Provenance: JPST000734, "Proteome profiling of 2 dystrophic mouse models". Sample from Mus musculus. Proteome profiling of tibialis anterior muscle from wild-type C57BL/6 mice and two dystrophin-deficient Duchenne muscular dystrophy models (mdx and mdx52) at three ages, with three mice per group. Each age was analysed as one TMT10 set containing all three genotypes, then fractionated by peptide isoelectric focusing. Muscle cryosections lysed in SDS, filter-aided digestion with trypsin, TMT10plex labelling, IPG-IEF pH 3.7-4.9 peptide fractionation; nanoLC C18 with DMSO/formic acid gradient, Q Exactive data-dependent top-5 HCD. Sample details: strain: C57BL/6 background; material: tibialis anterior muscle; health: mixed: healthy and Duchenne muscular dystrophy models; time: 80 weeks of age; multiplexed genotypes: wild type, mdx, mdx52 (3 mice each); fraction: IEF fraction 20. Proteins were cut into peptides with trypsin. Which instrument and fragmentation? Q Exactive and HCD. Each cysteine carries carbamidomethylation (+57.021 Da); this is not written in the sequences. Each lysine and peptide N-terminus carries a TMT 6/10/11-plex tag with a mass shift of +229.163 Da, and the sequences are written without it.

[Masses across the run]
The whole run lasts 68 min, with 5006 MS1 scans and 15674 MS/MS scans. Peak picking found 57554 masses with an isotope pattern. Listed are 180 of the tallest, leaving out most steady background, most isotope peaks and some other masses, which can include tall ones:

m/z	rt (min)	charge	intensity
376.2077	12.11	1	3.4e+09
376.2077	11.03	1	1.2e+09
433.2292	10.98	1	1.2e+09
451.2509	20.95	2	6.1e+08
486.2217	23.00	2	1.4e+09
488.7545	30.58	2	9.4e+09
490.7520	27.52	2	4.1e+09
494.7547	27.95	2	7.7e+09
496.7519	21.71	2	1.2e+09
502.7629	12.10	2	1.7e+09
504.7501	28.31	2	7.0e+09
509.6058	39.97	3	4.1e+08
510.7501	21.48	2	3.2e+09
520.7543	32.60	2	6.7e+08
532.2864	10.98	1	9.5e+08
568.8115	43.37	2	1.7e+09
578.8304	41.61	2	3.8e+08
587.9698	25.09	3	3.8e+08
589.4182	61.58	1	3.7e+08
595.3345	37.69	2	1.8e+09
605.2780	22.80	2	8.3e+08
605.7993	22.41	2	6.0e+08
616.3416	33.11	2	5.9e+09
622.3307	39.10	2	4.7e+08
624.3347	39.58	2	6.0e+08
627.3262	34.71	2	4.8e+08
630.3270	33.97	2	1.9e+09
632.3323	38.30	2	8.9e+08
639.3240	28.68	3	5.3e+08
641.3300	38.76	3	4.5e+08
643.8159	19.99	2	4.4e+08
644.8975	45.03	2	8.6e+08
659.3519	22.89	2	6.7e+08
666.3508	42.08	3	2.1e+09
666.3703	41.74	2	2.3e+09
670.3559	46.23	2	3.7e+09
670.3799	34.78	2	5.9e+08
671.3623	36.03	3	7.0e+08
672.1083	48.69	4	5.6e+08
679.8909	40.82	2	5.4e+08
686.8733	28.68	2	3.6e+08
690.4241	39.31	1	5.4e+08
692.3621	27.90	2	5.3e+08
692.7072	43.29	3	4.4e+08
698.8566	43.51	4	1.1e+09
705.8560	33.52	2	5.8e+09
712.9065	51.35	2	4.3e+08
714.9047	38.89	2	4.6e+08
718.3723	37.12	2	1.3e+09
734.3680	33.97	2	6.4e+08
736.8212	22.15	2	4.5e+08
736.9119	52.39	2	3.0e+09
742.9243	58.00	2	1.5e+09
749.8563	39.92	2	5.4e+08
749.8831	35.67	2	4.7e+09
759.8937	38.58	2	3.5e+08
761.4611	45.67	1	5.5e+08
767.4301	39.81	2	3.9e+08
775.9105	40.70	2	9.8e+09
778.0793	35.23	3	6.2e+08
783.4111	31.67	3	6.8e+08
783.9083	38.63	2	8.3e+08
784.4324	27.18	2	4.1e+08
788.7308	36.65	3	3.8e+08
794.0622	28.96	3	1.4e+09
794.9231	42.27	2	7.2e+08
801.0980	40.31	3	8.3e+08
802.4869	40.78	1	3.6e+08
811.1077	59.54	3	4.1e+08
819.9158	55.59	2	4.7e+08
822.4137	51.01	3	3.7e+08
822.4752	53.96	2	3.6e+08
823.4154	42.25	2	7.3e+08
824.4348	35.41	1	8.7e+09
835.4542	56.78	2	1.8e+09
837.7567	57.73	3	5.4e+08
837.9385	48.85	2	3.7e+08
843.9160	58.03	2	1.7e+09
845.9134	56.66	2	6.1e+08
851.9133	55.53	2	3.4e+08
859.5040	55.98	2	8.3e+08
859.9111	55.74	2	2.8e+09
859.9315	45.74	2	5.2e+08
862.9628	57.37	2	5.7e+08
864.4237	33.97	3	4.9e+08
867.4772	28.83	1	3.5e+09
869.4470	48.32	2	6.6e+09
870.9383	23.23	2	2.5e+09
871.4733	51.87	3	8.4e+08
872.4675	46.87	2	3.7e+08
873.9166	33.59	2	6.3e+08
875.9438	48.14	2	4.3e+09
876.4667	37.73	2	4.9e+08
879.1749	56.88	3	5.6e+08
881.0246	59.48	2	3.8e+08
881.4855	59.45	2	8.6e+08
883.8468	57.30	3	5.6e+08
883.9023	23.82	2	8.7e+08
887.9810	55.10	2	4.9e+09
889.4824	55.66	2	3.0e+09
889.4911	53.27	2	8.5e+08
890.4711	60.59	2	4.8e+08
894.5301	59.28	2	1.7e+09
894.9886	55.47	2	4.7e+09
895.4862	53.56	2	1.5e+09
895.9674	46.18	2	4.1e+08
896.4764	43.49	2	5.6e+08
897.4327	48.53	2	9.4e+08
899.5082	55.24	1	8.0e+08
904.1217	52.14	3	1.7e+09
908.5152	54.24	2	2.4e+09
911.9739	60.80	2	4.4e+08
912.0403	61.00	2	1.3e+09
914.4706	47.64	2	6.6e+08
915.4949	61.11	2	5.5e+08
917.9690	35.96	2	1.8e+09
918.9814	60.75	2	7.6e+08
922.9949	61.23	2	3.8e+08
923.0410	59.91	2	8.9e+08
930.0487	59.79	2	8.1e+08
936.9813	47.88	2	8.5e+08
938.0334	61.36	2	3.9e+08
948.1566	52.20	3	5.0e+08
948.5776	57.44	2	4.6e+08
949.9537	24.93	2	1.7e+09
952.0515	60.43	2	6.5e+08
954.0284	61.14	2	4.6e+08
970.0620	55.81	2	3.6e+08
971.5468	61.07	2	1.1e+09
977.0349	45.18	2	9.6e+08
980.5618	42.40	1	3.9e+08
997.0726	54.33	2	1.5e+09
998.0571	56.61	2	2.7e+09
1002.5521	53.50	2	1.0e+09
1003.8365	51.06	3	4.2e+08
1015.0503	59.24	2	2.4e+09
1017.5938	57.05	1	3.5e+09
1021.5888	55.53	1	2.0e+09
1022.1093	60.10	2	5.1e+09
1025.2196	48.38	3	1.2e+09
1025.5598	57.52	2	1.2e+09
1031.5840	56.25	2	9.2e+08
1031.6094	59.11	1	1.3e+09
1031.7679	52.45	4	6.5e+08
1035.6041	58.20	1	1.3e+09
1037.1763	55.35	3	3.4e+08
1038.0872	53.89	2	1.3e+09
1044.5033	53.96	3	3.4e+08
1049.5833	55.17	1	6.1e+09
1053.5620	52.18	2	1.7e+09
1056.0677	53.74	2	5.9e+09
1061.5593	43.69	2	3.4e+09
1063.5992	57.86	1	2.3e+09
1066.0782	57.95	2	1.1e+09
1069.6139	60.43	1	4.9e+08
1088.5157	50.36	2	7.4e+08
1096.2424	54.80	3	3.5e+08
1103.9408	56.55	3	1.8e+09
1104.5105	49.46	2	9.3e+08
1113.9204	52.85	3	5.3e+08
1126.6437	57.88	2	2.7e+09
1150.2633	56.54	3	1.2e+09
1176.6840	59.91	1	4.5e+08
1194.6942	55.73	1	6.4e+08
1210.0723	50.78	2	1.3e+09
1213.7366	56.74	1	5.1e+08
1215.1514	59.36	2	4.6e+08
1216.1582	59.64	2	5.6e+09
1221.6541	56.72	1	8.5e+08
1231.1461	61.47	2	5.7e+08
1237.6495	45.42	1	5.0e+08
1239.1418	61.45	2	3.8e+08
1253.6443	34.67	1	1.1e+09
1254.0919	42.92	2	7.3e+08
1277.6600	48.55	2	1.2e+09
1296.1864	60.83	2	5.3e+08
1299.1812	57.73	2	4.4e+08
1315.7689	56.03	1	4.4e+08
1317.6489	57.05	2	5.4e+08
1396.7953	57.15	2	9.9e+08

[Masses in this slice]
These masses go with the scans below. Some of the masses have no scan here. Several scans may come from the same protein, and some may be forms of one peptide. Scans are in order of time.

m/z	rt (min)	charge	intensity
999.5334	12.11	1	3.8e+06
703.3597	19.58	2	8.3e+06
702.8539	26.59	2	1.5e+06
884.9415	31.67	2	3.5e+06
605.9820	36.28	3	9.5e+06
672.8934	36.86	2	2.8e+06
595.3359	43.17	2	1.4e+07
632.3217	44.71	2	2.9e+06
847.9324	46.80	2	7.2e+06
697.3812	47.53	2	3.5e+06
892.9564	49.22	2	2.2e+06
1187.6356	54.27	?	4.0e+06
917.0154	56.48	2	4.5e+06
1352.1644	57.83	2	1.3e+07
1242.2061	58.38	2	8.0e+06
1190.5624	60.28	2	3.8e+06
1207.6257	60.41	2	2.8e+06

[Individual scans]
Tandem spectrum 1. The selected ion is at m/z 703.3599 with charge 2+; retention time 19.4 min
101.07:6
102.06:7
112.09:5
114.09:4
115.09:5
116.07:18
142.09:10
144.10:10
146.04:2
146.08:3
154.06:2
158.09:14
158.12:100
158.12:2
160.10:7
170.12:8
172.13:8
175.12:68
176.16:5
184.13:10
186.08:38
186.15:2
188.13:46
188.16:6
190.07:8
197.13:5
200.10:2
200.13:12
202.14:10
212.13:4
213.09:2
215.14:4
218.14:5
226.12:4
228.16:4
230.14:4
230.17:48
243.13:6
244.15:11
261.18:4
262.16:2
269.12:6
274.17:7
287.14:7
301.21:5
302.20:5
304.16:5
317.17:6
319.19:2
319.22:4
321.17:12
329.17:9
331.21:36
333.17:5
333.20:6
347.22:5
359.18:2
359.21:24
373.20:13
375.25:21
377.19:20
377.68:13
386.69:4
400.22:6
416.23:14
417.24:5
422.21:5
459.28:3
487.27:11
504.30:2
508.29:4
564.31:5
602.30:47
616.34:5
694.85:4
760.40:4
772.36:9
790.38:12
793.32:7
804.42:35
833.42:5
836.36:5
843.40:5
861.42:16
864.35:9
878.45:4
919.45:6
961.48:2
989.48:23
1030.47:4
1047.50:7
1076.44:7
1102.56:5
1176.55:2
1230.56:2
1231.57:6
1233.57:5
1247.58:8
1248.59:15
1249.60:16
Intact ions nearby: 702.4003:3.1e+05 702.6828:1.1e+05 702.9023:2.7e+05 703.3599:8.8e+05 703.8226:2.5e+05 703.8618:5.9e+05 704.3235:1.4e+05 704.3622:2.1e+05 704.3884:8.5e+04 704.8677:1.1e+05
Peak identities:
mz,ion
175.12,y1
304.16,y2
417.24,y3
616.34,y5
804.42,y7
919.45,y8
1047.50,y9
359.21,b1
487.27,b2
602.30,b3
790.38,b5
861.42,b6
989.48,b7
1102.56,b8
158.09,y1-NH3
287.14,y2-NH3
400.22,y3-NH3
1030.47,y9-NH3
772.36,b5-H2O
843.40,b6-H2O
459.28,a2
833.42,a6
961.48,a7
694.85,p-NH3(2+)
101.07,Q immonium
102.06,E immonium
112.09,R-NH3 immonium
230.17,cleaved tag
Suggested sequence: EQDTSAQLER
Posterior probability: 0.75
Could also be: another sequence or form [0.25]

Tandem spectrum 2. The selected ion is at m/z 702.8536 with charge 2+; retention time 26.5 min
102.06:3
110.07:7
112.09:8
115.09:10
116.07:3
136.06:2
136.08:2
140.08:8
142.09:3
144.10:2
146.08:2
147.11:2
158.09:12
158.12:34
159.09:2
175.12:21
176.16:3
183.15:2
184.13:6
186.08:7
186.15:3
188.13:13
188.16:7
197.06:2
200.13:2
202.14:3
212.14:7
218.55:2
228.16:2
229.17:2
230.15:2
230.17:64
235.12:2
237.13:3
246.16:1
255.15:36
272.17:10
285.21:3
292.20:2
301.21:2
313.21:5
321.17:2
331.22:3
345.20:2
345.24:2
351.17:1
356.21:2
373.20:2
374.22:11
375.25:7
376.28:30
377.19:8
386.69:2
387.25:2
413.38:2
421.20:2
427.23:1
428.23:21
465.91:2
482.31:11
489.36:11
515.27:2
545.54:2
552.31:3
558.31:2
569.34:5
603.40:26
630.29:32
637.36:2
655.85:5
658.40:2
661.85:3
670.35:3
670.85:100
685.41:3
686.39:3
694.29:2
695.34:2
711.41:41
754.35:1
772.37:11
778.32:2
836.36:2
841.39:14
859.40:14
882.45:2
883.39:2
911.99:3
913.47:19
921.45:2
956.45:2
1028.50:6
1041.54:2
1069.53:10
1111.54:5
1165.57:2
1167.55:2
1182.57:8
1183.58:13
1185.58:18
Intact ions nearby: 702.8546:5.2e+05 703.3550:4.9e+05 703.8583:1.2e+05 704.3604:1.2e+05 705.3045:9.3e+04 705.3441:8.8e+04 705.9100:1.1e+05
Peak identities:
mz,ion
175.12,y1
272.17,y2
482.31,y4
569.34,y5
711.41,y7
356.21,y7(2+)
913.47,y9
1028.50,y10
694.29,b4
836.36,b6
158.09,y1-NH3
255.15,y2-NH3
552.31,y5-NH3
428.23,b2-CH4SO
515.27,b3-CH4SO
630.29,b4-CH4SO
772.37,b6-CH4SO
859.40,b7-CH4SO
956.45,b8-CH4SO
1069.53,b9-CH4SO
670.85,p-CH4SO(2+)
112.09,R-NH3 immonium
230.17,cleaved tag
Suggested sequence: M[Oxidation]DSDAASPLPR
Posterior probability: 0.99

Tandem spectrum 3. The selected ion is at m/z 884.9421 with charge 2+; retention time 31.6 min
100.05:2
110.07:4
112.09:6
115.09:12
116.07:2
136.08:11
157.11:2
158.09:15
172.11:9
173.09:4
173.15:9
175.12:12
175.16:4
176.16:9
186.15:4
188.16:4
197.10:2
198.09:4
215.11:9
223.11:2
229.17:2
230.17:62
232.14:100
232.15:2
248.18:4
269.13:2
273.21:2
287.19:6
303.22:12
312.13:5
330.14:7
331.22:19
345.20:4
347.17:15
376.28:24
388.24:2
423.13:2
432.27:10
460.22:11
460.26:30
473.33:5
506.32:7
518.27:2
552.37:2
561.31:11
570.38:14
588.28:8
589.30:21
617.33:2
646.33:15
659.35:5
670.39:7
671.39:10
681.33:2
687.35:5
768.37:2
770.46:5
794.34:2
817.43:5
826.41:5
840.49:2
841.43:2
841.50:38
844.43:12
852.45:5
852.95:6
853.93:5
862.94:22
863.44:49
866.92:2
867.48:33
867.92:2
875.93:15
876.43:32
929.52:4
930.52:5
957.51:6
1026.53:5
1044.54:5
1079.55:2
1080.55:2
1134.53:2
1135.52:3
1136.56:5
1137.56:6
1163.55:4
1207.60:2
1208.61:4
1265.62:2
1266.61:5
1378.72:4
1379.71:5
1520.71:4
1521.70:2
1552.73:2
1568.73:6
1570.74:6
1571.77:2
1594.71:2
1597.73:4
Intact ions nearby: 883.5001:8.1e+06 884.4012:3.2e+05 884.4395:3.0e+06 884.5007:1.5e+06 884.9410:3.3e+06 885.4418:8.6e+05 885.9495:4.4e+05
Peak identities:
mz,ion
175.12,y1
232.14,y2
347.17,y3
331.22,b1
460.26,b2
589.30,b3
646.33,b4
844.43,b6
957.51,b7
1044.54,b8
1207.60,b9
157.11,y1-H2O
158.09,y1-NH3
215.11,y2-NH3
330.14,y3-NH3
826.41,b6-H2O
1026.53,b8-H2O
303.22,a1
432.27,a2
561.31,a3
929.52,a7
112.09,R-NH3 immonium
136.08,Y immonium
230.17,cleaved tag
930.52,a7 isotope
1208.61,b9 isotope
Suggested sequence: TEEGPTLSYGRDGR isolated at M+2
Posterior probability: 0.90

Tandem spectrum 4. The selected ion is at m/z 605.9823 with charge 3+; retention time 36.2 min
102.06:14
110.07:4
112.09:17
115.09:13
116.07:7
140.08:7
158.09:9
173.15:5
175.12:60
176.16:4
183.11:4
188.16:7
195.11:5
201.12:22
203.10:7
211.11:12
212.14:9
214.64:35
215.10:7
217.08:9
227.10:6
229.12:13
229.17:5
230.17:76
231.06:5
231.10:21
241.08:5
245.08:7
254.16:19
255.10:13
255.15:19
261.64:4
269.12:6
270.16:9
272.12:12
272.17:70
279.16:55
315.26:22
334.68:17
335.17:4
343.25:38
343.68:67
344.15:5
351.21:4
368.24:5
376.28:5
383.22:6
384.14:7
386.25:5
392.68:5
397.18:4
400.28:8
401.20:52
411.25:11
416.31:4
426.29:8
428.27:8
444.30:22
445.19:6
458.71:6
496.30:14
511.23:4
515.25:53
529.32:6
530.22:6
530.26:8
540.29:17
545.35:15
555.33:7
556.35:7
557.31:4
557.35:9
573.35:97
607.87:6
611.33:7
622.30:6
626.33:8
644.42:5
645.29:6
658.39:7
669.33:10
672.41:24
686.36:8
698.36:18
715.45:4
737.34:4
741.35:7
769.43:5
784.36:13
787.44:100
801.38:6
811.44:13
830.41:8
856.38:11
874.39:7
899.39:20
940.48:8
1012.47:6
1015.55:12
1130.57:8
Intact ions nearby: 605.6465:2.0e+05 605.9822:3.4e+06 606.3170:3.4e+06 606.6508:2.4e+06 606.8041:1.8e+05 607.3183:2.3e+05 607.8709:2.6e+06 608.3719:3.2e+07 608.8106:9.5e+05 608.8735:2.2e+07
Peak identities:
mz,ion
175.12,y1
272.17,y2
428.27,y3
214.64,y3(2+)
557.31,y4
279.16,y4(2+)
686.36,y5
343.68,y5(2+)
801.38,y6
401.20,y6(2+)
458.71,y7(2+)
515.25,y8(2+)
622.30,y10(2+)
737.34,y12(2+)
343.25,b1
444.30,b2
573.35,b3
672.41,b4
787.44,b5
1015.55,b7
1130.57,b8
158.09,y1-NH3
254.16,y2-H2O
255.15,y2-NH3
411.25,y3-NH3
540.29,y4-NH3
270.16,y4-H2O(2+)
669.33,y5-NH3
334.68,y5-H2O(2+)
335.17,y5-NH3(2+)
784.36,y6-NH3
392.68,y6-NH3(2+)
899.39,y7-NH3
1012.47,y8-NH3
426.29,b2-H2O
555.33,b3-H2O
769.43,b5-H2O
315.26,a1
416.31,a2
545.35,a3
644.42,a4
201.12,internal EV-CO
203.10,internal TE-CO
211.11,internal EV-H2O
215.10,internal VD
217.08,internal DE-CO
229.12,internal EV
231.06,internal DD
231.10,internal TE
245.08,internal DE
344.15,internal EVD
445.19,internal TEVD
530.22,internal DEER
102.06,E immonium
112.09,R-NH3 immonium
230.17,cleaved tag
Suggested sequence: LTEVDIDDEERPR
Posterior probability: 0.99

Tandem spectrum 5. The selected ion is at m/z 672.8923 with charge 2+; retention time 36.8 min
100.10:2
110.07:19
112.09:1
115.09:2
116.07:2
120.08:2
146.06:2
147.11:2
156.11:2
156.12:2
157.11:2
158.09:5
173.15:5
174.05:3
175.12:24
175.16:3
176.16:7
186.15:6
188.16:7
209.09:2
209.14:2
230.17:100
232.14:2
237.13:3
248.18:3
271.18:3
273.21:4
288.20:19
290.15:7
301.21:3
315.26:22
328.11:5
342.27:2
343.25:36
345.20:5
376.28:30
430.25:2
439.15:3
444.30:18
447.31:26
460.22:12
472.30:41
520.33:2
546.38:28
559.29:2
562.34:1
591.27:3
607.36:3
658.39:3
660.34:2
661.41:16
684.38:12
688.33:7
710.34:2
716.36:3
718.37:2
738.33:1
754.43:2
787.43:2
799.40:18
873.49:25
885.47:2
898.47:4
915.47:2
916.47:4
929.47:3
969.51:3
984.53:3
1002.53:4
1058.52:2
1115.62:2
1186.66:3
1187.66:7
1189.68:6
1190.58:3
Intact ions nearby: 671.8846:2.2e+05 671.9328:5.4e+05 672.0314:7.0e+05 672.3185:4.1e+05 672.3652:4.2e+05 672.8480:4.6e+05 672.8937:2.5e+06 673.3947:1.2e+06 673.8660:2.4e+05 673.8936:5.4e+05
Peak identities:
mz,ion
376.28,y1
447.31,y2
546.38,y3
661.41,y4
873.49,y6
1002.53,y7
343.25,b1
472.30,b2
684.38,b4
799.40,b5
898.47,b6
969.51,b7
984.53,y7-H2O
315.26,a1
444.30,a2
328.11,internal PDD
230.17,cleaved tag
Suggested sequence: LEPDDVAK
Posterior probability: 0.99

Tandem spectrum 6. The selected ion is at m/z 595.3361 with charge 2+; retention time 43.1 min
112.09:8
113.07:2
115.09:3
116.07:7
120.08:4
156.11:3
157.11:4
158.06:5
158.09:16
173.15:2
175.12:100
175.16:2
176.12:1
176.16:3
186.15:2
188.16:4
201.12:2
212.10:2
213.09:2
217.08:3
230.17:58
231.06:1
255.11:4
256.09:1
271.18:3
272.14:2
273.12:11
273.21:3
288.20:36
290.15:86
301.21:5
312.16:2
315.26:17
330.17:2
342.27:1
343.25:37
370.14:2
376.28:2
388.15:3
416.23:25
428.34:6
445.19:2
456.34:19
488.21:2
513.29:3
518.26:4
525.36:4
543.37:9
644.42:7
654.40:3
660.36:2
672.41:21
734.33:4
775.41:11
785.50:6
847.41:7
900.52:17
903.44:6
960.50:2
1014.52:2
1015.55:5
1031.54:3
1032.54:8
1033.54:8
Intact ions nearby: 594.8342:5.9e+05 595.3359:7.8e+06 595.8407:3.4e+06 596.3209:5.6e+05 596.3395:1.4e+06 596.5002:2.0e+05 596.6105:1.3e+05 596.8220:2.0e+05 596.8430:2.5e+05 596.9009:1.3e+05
Peak identities:
mz,ion
175.12,y1
290.15,y2
518.26,y4
734.33,y6
847.41,y7
343.25,b1
456.34,b2
543.37,b3
672.41,b4
785.50,b5
900.52,b6
1015.55,b7
157.11,y1-H2O
158.09,y1-NH3
272.14,y2-H2O
273.12,y2-NH3
388.15,y3-NH3
525.36,b3-H2O
654.40,b4-H2O
315.26,a1
428.34,a2
644.42,a4
201.12,internal IS
217.08,internal SE
231.06,internal DD
312.16,internal ISE-H2O
330.17,internal ISE
445.19,internal SELD
112.09,R-NH3 immonium
230.17,cleaved tag
Suggested sequence: LISELDDR
Posterior probability: 0.99
Another precursor seems to contribute: ADPFQDLR (2+, m/z 595.82): y2 288.20, b2 416.23, b3 513.29, b4 660.36, y6 775.41, b6 903.44

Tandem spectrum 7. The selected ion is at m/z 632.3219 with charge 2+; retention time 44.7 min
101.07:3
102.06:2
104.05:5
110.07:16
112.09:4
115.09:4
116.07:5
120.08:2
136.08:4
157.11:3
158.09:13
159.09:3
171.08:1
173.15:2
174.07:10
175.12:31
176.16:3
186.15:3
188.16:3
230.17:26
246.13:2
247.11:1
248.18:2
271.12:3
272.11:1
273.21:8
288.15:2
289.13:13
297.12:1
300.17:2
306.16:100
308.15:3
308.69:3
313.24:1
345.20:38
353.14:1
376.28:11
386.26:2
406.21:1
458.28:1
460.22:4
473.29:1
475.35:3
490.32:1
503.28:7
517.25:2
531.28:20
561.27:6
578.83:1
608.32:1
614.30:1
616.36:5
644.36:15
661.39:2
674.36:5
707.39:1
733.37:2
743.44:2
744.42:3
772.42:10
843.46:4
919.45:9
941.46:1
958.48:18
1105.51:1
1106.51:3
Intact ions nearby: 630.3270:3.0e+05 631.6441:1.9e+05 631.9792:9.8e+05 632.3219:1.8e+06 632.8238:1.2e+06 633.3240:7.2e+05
Peak identities:
mz,ion
175.12,y1
306.16,y2
733.37,y6
919.45,y7
460.22,y7(2+)
345.20,b1
531.28,b2
644.36,b3
772.42,b4
843.46,b5
958.48,b6
157.11,y1-H2O
158.09,y1-NH3
288.15,y2-H2O
289.13,y2-NH3
941.46,b6-NH3
503.28,a2
616.36,a3
744.42,a4
300.17,internal WL
101.07,Q immonium
104.05,M immonium
112.09,R-NH3 immonium
159.09,W immonium
230.17,cleaved tag
Suggested sequence: DWLQADMR
Posterior probability: 0.99

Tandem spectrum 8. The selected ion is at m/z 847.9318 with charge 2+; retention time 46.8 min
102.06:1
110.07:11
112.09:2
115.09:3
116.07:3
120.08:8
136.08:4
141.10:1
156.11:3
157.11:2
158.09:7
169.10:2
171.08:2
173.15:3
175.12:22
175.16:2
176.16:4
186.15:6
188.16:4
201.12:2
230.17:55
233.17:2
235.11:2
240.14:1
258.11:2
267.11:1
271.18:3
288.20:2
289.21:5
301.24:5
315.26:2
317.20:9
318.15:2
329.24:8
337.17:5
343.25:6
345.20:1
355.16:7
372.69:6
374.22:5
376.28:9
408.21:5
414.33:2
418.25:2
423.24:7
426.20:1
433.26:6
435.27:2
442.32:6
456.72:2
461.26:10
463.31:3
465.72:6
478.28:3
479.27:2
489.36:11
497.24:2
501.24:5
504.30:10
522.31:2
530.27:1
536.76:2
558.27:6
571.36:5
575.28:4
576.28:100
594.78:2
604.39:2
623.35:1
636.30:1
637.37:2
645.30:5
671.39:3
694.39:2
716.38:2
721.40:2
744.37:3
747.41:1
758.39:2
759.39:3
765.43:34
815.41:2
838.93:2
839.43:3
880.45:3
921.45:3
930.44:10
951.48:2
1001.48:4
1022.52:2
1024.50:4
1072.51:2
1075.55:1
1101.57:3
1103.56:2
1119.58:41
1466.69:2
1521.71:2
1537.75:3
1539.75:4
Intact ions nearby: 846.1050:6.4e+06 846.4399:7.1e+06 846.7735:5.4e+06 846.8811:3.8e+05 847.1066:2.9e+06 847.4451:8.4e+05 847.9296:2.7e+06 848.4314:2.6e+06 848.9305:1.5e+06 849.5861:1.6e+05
Peak identities:
mz,ion
175.12,y1
288.20,y2
435.27,y3
522.31,y4
623.35,y5
694.39,y6
765.43,y7
880.45,y8
951.48,y9
1022.52,y10
1119.58,y11
317.20,b1
374.22,b2
461.26,b3
576.28,b4
744.37,b6
815.41,b7
930.44,b8
1001.48,b9
1072.51,b10
157.11,y1-H2O
158.09,y1-NH3
271.18,y2-NH3
418.25,y3-NH3
747.41,y7-H2O
1101.57,y11-H2O
558.27,b4-H2O
289.21,a1
433.26,a3
716.38,a6
838.93,p-H2O(2+)
141.10,internal PA-CO
169.10,internal PA
235.11,internal SF
240.14,internal PAA
258.11,internal AAD
355.16,internal DPAA
426.20,internal PAADA
497.24,internal PAADAA
112.09,R-NH3 immonium
120.08,F immonium
230.17,cleaved tag
839.43,p-H2O(2+) isotope
Suggested sequence: SGSDPAADAATSFLR
Posterior probability: 0.99

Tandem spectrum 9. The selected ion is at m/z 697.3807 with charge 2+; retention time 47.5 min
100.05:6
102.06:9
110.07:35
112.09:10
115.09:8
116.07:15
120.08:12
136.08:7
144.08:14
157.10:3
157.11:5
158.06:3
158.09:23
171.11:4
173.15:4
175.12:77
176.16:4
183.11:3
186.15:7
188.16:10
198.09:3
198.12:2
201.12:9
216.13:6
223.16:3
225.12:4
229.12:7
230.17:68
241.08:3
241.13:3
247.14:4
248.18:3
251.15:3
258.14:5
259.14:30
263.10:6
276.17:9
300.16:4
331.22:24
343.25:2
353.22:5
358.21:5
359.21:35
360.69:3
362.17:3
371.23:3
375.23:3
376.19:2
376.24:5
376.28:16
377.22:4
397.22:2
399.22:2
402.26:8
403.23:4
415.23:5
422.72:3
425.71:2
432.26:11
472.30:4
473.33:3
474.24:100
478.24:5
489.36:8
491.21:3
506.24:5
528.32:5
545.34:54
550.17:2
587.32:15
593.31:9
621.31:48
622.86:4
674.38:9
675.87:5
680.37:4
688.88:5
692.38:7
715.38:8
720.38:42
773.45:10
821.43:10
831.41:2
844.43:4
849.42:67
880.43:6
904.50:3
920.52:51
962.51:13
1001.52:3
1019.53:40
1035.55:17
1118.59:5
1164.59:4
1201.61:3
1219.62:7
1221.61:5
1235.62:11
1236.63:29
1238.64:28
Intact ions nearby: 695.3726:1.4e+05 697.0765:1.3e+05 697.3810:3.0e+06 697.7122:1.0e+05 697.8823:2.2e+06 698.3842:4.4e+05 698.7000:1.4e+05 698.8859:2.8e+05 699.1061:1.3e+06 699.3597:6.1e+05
Peak identities:
mz,ion
175.12,y1
276.17,y2
375.23,y3
432.26,y4
545.34,y5
674.38,y6
773.45,y7
920.52,y8
1035.55,y9
359.21,b1
474.24,b2
621.31,b3
720.38,b4
849.42,b5
962.51,b6
1019.53,b7
1118.59,b8
157.11,y1-H2O
158.09,y1-NH3
259.14,y2-NH3
358.21,y3-NH3
415.23,y4-NH3
528.32,y5-NH3
831.41,b5-H2O
1001.52,b7-H2O
331.22,a1
593.31,a3
692.38,a4
821.43,a5
157.10,internal GV
171.11,internal LG
183.11,internal VT-H2O
201.12,internal VT
229.12,internal VE
247.14,internal FV
258.14,internal GVT
263.10,internal DF
300.16,internal ELG
362.17,internal DFV
371.23,internal LGVT
376.19,internal FVE
399.22,internal VELG
491.21,internal DFVE
102.06,E immonium
112.09,R-NH3 immonium
120.08,F immonium
230.17,cleaved tag
Suggested sequence: EDFVELGVTR
Posterior probability: 0.99

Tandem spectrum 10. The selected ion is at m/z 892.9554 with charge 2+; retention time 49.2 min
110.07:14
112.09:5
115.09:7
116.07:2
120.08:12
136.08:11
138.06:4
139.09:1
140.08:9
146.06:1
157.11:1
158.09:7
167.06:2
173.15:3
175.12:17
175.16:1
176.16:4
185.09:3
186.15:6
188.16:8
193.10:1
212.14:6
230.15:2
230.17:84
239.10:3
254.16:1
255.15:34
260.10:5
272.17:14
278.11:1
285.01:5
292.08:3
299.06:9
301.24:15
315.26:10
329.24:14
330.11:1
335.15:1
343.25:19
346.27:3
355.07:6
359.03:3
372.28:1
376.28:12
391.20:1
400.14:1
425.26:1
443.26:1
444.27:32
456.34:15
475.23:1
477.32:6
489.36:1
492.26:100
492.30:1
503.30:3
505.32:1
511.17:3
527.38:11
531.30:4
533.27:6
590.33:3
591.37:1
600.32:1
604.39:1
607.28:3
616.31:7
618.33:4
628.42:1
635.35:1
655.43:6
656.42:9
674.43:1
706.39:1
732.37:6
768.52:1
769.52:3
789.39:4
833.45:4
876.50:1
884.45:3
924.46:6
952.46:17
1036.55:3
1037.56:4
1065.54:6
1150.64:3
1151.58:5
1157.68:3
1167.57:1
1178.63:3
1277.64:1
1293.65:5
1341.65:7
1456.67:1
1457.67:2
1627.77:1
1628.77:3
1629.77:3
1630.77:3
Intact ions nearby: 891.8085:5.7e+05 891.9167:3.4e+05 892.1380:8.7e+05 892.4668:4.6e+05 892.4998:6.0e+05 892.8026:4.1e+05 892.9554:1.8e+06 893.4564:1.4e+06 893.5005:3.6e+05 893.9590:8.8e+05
Peak identities: none
Suggested sequence: no confident match

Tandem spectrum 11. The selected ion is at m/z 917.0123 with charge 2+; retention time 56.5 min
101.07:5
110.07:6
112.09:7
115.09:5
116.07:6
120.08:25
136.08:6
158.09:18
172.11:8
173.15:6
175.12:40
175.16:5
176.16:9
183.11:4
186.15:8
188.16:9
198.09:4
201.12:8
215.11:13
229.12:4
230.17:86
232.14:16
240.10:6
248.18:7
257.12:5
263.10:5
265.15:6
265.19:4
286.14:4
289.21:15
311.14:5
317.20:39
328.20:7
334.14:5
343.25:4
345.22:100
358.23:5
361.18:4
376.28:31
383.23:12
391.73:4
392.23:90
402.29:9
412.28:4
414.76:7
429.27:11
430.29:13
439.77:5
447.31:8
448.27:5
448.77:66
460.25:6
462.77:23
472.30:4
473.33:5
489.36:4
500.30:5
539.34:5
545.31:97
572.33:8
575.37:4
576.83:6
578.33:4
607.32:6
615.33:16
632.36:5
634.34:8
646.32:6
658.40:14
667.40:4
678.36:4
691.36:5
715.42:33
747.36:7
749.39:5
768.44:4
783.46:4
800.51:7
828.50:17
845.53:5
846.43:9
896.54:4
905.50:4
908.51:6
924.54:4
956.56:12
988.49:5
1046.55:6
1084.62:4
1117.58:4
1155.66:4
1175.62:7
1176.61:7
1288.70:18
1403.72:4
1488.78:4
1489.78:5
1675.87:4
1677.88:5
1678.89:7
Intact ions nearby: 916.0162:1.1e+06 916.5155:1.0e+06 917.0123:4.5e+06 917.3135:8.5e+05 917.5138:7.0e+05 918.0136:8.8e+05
Peak identities:
mz,ion
175.12,y1
232.14,y2
345.22,y3
460.25,y4
607.32,y5
678.36,y6
749.39,y7
1175.62,y11
1288.70,y12
1403.72,y13
317.20,b1
430.29,b2
545.31,b3
658.40,b4
715.42,b5
828.50,b6
956.56,b7
1084.62,b8
1155.66,b9
1488.78,b12
158.09,y1-NH3
215.11,y2-NH3
328.20,y3-NH3
988.49,y9-NH3
412.28,b2-H2O
289.21,a1
402.29,a2
800.51,a6
201.12,internal LD-CO
229.12,internal LD
257.12,internal QQ
263.10,internal FD
286.14,internal DLG
334.14,internal AFD
101.07,Q immonium
112.09,R-NH3 immonium
120.08,F immonium
230.17,cleaved tag
1176.61,y11 isotope
1489.78,b12 isotope
Suggested sequence: SLDLGLQQAAFDIGR
Posterior probability: 0.99

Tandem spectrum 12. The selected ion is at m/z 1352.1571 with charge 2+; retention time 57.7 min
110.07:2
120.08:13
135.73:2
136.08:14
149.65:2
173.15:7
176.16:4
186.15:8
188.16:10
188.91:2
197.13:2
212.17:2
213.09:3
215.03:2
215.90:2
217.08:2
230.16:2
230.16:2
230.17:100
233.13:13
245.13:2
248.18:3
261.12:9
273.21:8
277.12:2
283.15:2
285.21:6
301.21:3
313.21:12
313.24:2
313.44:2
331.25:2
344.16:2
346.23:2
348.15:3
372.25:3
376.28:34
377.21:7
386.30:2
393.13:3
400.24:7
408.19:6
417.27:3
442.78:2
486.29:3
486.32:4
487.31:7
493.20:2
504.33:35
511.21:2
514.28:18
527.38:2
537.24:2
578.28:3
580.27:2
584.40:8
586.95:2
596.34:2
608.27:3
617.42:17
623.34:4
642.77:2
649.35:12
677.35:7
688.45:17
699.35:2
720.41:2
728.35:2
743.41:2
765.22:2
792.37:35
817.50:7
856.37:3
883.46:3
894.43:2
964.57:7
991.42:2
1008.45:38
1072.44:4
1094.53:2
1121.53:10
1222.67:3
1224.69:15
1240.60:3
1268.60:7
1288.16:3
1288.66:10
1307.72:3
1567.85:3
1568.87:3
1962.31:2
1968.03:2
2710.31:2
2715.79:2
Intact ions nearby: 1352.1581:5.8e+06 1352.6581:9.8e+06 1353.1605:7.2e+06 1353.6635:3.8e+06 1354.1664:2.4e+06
Peak identities:
mz,ion
376.28,y1
504.33,y2
617.42,y3
688.45,y4
817.50,y5
964.57,y6
1224.69,y8
377.21,b1
578.28,b3
856.37,b5
1072.44,b7
486.32,y2-H2O
487.31,y2-NH3
1307.72,y9-CH4SO
400.24,b2-CH4SO
514.28,b3-CH4SO
677.35,b4-CH4SO
792.37,b5-CH4SO
1008.45,b7-CH4SO
1121.53,b8-CH4SO
1268.60,b9-CH4SO
348.15,internal FEA
408.19,internal PYF
537.24,internal PYFE
608.27,internal PYFEA
120.08,F immonium
136.08,Y immonium
230.17,cleaved tag
Suggested sequence: M[Oxidation]SNYDTDLFM[Oxidation]PYFEAIQK
Posterior probability: 0.99

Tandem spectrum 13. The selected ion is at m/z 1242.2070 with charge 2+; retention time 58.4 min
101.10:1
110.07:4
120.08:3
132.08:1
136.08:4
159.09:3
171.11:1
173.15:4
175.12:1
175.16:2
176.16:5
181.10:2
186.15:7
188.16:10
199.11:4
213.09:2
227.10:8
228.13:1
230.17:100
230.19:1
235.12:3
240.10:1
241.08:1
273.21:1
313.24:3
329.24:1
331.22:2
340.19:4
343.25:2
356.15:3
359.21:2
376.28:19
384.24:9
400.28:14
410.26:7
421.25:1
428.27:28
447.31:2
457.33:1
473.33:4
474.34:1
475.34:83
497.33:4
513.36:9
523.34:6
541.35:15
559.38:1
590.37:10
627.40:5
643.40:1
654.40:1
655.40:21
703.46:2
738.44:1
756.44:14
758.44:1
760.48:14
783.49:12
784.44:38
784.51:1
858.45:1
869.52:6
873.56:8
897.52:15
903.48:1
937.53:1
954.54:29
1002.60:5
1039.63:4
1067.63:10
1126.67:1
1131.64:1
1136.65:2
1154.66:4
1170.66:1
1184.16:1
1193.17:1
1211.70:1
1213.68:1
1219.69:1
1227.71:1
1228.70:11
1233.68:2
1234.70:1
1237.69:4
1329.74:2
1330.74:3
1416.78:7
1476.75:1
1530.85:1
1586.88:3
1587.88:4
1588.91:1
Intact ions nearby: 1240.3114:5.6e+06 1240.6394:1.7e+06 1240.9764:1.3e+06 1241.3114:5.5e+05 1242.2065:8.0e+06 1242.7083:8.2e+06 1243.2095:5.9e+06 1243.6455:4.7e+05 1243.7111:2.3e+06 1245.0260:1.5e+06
Peak identities:
mz,ion
475.34,y2
590.37,y3
703.46,y4
760.48,y5
873.56,y6
1002.60,y7
1131.64,y8
1228.70,y9
1329.74,y10
1416.78,y11
1586.88,y13
428.27,b2
541.35,b3
655.40,b4
784.44,b5
897.52,b6
954.54,b7
1067.63,b8
1154.66,b9
457.33,y2-H2O
410.26,b2-H2O
523.34,b3-H2O
937.53,b7-NH3
1136.65,b9-H2O
1237.69,b10-H2O
400.28,a2
513.36,a3
627.40,a4
756.44,a5
1039.63,a8
1126.67,a9
1233.68,p-NH3(2+)
171.11,internal LG
181.10,internal TP-H2O
199.11,internal TP
227.10,internal PE
228.13,internal LN
356.15,internal PEE
643.40,internal GLDK
230.17,cleaved tag
1587.88,y13 isotope
Suggested sequence: PTLNELGISTPEELGLDKV
Posterior probability: 0.98

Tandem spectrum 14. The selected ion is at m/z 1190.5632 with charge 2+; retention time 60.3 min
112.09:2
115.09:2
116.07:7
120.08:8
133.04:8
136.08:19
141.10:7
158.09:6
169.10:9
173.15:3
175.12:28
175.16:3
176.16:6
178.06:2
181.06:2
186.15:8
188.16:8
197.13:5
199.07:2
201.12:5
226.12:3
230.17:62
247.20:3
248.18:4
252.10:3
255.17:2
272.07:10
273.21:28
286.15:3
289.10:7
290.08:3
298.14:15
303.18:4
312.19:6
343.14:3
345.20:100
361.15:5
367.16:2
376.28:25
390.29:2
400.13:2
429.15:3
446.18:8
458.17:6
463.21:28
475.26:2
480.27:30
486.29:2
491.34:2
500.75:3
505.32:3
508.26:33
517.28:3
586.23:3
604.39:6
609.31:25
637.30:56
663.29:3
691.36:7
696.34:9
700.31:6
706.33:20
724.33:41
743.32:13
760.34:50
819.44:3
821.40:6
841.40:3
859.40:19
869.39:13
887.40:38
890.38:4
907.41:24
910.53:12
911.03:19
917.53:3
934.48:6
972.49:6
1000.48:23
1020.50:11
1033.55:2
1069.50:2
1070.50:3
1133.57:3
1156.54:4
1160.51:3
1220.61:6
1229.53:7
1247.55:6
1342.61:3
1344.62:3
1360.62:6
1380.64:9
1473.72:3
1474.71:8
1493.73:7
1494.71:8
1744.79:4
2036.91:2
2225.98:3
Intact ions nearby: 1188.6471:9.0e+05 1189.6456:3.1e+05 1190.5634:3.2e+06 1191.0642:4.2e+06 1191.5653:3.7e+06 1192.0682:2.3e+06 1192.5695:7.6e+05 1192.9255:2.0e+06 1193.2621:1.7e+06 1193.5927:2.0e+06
Peak identities:
mz,ion
175.12,y1
303.18,y2
463.21,y3
663.29,y5
760.34,y6
907.41,y7
1020.50,y8
1133.57,y9
1220.61,y10
1380.64,y11
1493.73,y12
345.20,b1
508.26,b2
637.30,b3
724.33,b4
887.40,b5
1000.48,b6
1160.51,b7
1247.55,b8
1360.62,b9
1473.72,b10
158.09,y1-NH3
286.15,y2-NH3
446.18,y3-NH3
743.32,y6-NH3
890.38,y7-NH3
706.33,b4-H2O
869.39,b5-H2O
1229.53,b8-H2O
480.27,a2
609.31,a3
696.34,a4
859.40,a5
972.49,a6
141.10,internal PA-CO
169.10,internal PA
201.12,internal SL
272.07,internal EC-H2O
289.10,internal CQ
290.08,internal EC
298.14,internal PAE
343.14,internal LCS-H2O
361.15,internal LCS
458.17,internal PAEC
586.23,internal PAECQ
112.09,R-NH3 immonium
120.08,F immonium
133.04,C(cam) immonium
136.08,Y immonium
230.17,cleaved tag
Suggested sequence: DYESYLCSLLFPAECQR
Posterior probability: 0.99

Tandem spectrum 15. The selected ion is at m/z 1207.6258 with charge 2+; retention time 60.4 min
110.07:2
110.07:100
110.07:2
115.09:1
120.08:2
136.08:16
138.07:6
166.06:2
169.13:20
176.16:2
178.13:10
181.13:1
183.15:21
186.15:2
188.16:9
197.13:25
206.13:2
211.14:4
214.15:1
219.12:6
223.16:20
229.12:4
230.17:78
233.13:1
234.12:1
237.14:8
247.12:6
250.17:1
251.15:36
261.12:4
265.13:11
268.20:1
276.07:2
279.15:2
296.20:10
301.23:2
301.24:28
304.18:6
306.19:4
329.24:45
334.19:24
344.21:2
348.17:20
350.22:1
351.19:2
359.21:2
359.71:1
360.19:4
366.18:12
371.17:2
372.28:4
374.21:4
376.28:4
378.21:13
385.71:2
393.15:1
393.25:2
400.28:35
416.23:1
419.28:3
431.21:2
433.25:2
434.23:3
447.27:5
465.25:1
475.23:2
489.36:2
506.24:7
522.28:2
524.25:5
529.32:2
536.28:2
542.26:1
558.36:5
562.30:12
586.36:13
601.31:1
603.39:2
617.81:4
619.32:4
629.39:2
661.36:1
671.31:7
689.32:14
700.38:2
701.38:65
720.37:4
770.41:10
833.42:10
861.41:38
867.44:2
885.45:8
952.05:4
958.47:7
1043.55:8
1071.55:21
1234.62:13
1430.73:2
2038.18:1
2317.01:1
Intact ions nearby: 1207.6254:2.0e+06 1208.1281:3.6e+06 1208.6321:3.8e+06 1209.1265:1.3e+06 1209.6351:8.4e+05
Peak identities:
mz,ion
689.32,y6
885.45,y8
329.24,b1
400.28,b2
586.36,b3
701.38,b4
861.41,b5
958.47,b6
1071.55,b7
1234.62,b8
1430.73,b10
671.31,y6-H2O
867.44,y8-H2O
301.24,a1
372.28,a2
558.36,a3
833.42,a5
1043.55,a7
169.13,internal PV-CO
183.15,internal PI-CO
197.13,internal PV
211.14,internal PI
223.16,internal HL-CO
229.12,internal LD
233.13,internal YP-CO
237.14,internal VH
251.15,internal HL
261.12,internal YP
276.07,internal DC
296.20,internal PVV
334.19,internal PVH
350.22,internal VHL
360.19,internal YPV
366.18,internal HLD
371.17,internal CPI
374.21,internal PIY
393.25,internal PVVP
433.25,internal VPVH
447.27,internal PVHL
465.25,internal VHLD
562.30,internal PVHLD
619.32,internal PVHLDG
110.07,H immonium
120.08,F immonium
136.08,Y immonium
230.17,cleaved tag
Suggested sequence: VAWDCPIYPVVPVHLDGTF
Posterior probability: 0.99

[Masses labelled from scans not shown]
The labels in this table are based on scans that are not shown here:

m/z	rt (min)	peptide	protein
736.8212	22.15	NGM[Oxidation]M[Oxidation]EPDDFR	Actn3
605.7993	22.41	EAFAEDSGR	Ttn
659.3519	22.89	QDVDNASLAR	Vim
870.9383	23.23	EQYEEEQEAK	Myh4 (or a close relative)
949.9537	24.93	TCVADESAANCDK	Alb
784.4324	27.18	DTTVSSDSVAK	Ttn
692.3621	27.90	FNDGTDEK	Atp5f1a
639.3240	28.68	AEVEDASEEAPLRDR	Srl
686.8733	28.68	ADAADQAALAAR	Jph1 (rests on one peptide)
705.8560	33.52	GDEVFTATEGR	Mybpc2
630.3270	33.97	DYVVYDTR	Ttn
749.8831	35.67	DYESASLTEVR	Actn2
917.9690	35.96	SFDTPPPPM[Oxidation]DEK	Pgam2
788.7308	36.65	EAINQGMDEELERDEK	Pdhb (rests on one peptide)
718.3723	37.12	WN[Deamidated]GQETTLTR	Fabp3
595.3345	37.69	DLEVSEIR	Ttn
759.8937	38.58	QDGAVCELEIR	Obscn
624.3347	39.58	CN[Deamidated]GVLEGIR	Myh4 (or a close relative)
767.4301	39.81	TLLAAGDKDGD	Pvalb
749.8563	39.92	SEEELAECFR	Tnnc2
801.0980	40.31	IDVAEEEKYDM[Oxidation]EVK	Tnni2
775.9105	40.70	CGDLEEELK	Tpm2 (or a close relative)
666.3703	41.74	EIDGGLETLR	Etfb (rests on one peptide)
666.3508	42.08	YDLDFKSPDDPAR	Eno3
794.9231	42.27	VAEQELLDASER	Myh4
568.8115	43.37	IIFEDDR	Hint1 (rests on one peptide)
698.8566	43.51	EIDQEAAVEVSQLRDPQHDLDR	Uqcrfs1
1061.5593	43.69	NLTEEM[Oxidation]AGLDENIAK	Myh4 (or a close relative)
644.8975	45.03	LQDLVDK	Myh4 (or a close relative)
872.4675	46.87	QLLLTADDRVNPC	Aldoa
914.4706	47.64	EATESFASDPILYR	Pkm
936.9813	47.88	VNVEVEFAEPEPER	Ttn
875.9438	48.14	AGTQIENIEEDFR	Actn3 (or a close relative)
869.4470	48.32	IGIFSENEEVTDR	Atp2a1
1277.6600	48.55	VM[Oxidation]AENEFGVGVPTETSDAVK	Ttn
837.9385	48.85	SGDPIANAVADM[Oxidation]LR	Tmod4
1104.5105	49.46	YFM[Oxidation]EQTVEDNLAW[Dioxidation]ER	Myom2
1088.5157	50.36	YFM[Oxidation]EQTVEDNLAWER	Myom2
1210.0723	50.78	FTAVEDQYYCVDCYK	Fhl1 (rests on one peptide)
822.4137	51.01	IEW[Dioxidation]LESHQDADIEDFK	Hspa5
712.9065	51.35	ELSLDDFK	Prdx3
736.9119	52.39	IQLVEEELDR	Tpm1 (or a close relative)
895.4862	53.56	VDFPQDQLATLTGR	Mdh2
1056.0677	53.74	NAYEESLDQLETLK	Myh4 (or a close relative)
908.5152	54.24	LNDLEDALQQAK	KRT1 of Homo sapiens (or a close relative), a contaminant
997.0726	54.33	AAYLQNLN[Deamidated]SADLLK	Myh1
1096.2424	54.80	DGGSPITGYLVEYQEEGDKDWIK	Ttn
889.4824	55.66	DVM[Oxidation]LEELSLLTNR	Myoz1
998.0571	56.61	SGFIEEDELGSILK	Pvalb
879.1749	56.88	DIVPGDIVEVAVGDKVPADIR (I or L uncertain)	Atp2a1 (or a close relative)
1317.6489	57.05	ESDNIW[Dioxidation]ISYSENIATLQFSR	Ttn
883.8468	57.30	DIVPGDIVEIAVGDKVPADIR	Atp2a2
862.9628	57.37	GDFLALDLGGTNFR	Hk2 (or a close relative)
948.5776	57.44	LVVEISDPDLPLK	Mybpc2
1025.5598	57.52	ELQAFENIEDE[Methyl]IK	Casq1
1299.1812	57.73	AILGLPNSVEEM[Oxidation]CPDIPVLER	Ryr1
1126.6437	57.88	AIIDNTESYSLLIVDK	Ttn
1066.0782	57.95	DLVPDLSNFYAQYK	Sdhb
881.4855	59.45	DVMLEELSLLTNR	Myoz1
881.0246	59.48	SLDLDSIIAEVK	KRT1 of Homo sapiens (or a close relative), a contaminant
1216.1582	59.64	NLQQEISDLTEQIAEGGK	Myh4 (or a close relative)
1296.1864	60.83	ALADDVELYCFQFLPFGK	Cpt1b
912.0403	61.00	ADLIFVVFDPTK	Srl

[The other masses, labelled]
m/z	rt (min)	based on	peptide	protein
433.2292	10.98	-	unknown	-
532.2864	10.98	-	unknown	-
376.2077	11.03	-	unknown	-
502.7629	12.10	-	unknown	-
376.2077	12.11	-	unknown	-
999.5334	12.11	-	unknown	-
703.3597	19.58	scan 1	EQDTSAQLER (uncertain)	-
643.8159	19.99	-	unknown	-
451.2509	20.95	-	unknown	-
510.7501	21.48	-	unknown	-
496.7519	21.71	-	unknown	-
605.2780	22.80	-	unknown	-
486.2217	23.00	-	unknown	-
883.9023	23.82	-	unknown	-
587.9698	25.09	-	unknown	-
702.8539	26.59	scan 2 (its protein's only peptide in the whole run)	M[Oxidation]DSDAASPLPR	Phldb1 (rests on one peptide)
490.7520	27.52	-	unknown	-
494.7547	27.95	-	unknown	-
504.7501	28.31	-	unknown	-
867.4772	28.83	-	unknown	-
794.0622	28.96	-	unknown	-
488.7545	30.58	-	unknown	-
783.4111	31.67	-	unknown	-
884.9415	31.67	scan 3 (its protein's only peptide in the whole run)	TEEGPTLSYGRDGR isolated at M+2	Matr3 (rests on one peptide)
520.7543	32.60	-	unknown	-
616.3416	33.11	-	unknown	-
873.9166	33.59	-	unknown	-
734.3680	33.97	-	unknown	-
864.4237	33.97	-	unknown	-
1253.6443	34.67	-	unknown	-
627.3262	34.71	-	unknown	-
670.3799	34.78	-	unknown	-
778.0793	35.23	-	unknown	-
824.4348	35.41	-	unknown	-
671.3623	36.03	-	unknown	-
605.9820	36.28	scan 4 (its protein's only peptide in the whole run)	LTEVDIDDEERPR	Cwc27 (rests on one peptide)
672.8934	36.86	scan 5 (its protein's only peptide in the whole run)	LEPDDVAK	Tango6 (rests on one peptide)
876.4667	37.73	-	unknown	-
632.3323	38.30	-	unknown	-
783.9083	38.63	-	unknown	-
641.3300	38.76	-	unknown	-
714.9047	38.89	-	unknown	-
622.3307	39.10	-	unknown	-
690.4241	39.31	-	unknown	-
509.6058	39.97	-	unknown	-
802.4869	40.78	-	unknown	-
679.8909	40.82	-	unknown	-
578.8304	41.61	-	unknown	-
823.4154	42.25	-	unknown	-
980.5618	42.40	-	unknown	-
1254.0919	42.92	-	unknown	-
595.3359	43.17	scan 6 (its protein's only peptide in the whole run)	LISELDDR	Serpina3m (rests on one peptide)
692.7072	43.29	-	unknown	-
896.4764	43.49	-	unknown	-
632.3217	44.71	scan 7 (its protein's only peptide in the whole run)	DWLQADMR	Slc12a2 (rests on one peptide)
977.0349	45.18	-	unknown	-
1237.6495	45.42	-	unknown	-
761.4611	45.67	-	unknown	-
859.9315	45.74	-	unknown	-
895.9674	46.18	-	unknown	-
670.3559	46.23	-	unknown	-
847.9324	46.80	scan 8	SGSDPAADAATSFLR	Ank1 (or a close relative)
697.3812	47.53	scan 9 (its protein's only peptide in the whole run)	EDFVELGVTR	Shank3 (rests on one peptide)
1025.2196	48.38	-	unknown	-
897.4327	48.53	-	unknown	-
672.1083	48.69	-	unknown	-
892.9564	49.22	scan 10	unknown	-
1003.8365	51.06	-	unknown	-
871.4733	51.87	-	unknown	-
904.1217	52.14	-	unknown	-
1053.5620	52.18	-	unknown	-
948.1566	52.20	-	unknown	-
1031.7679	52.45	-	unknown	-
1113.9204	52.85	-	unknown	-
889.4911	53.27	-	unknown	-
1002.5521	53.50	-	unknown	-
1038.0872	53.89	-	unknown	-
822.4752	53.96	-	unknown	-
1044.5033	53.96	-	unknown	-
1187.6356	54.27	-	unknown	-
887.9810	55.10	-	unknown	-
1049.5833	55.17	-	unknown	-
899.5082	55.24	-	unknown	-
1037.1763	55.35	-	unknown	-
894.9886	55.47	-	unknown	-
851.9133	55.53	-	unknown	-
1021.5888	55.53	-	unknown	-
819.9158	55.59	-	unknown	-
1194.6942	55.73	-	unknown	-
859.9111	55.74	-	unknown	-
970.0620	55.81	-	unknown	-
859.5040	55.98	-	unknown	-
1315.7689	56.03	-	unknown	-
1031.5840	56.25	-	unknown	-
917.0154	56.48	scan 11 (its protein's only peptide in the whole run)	SLDLGLQQAAFDIGR	Jmjd4 (rests on one peptide)
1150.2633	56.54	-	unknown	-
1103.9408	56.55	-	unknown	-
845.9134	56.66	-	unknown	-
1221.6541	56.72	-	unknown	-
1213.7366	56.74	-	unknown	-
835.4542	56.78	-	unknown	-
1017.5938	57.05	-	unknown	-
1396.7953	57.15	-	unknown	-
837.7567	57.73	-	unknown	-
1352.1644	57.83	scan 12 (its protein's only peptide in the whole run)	M[Oxidation]SNYDTDLFM[Oxidation]PYFEAIQK	Aars1 (rests on one peptide)
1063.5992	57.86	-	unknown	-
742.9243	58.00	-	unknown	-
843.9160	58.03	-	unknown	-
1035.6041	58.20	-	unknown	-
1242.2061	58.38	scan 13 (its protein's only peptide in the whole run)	PTLNELGISTPEELGLDKV	Cox5a (rests on one peptide)
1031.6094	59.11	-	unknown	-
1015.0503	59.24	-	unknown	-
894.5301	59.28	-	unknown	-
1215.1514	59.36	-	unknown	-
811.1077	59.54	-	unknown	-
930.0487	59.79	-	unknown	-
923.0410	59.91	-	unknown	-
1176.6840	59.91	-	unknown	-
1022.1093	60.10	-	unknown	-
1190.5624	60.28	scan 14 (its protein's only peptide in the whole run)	DYESYLCSLLFPAECQR	Ndufaf6 (rests on one peptide)
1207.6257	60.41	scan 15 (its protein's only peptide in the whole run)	VAWDCPIYPVVPVHLDGTF	Ear6 (rests on one peptide)
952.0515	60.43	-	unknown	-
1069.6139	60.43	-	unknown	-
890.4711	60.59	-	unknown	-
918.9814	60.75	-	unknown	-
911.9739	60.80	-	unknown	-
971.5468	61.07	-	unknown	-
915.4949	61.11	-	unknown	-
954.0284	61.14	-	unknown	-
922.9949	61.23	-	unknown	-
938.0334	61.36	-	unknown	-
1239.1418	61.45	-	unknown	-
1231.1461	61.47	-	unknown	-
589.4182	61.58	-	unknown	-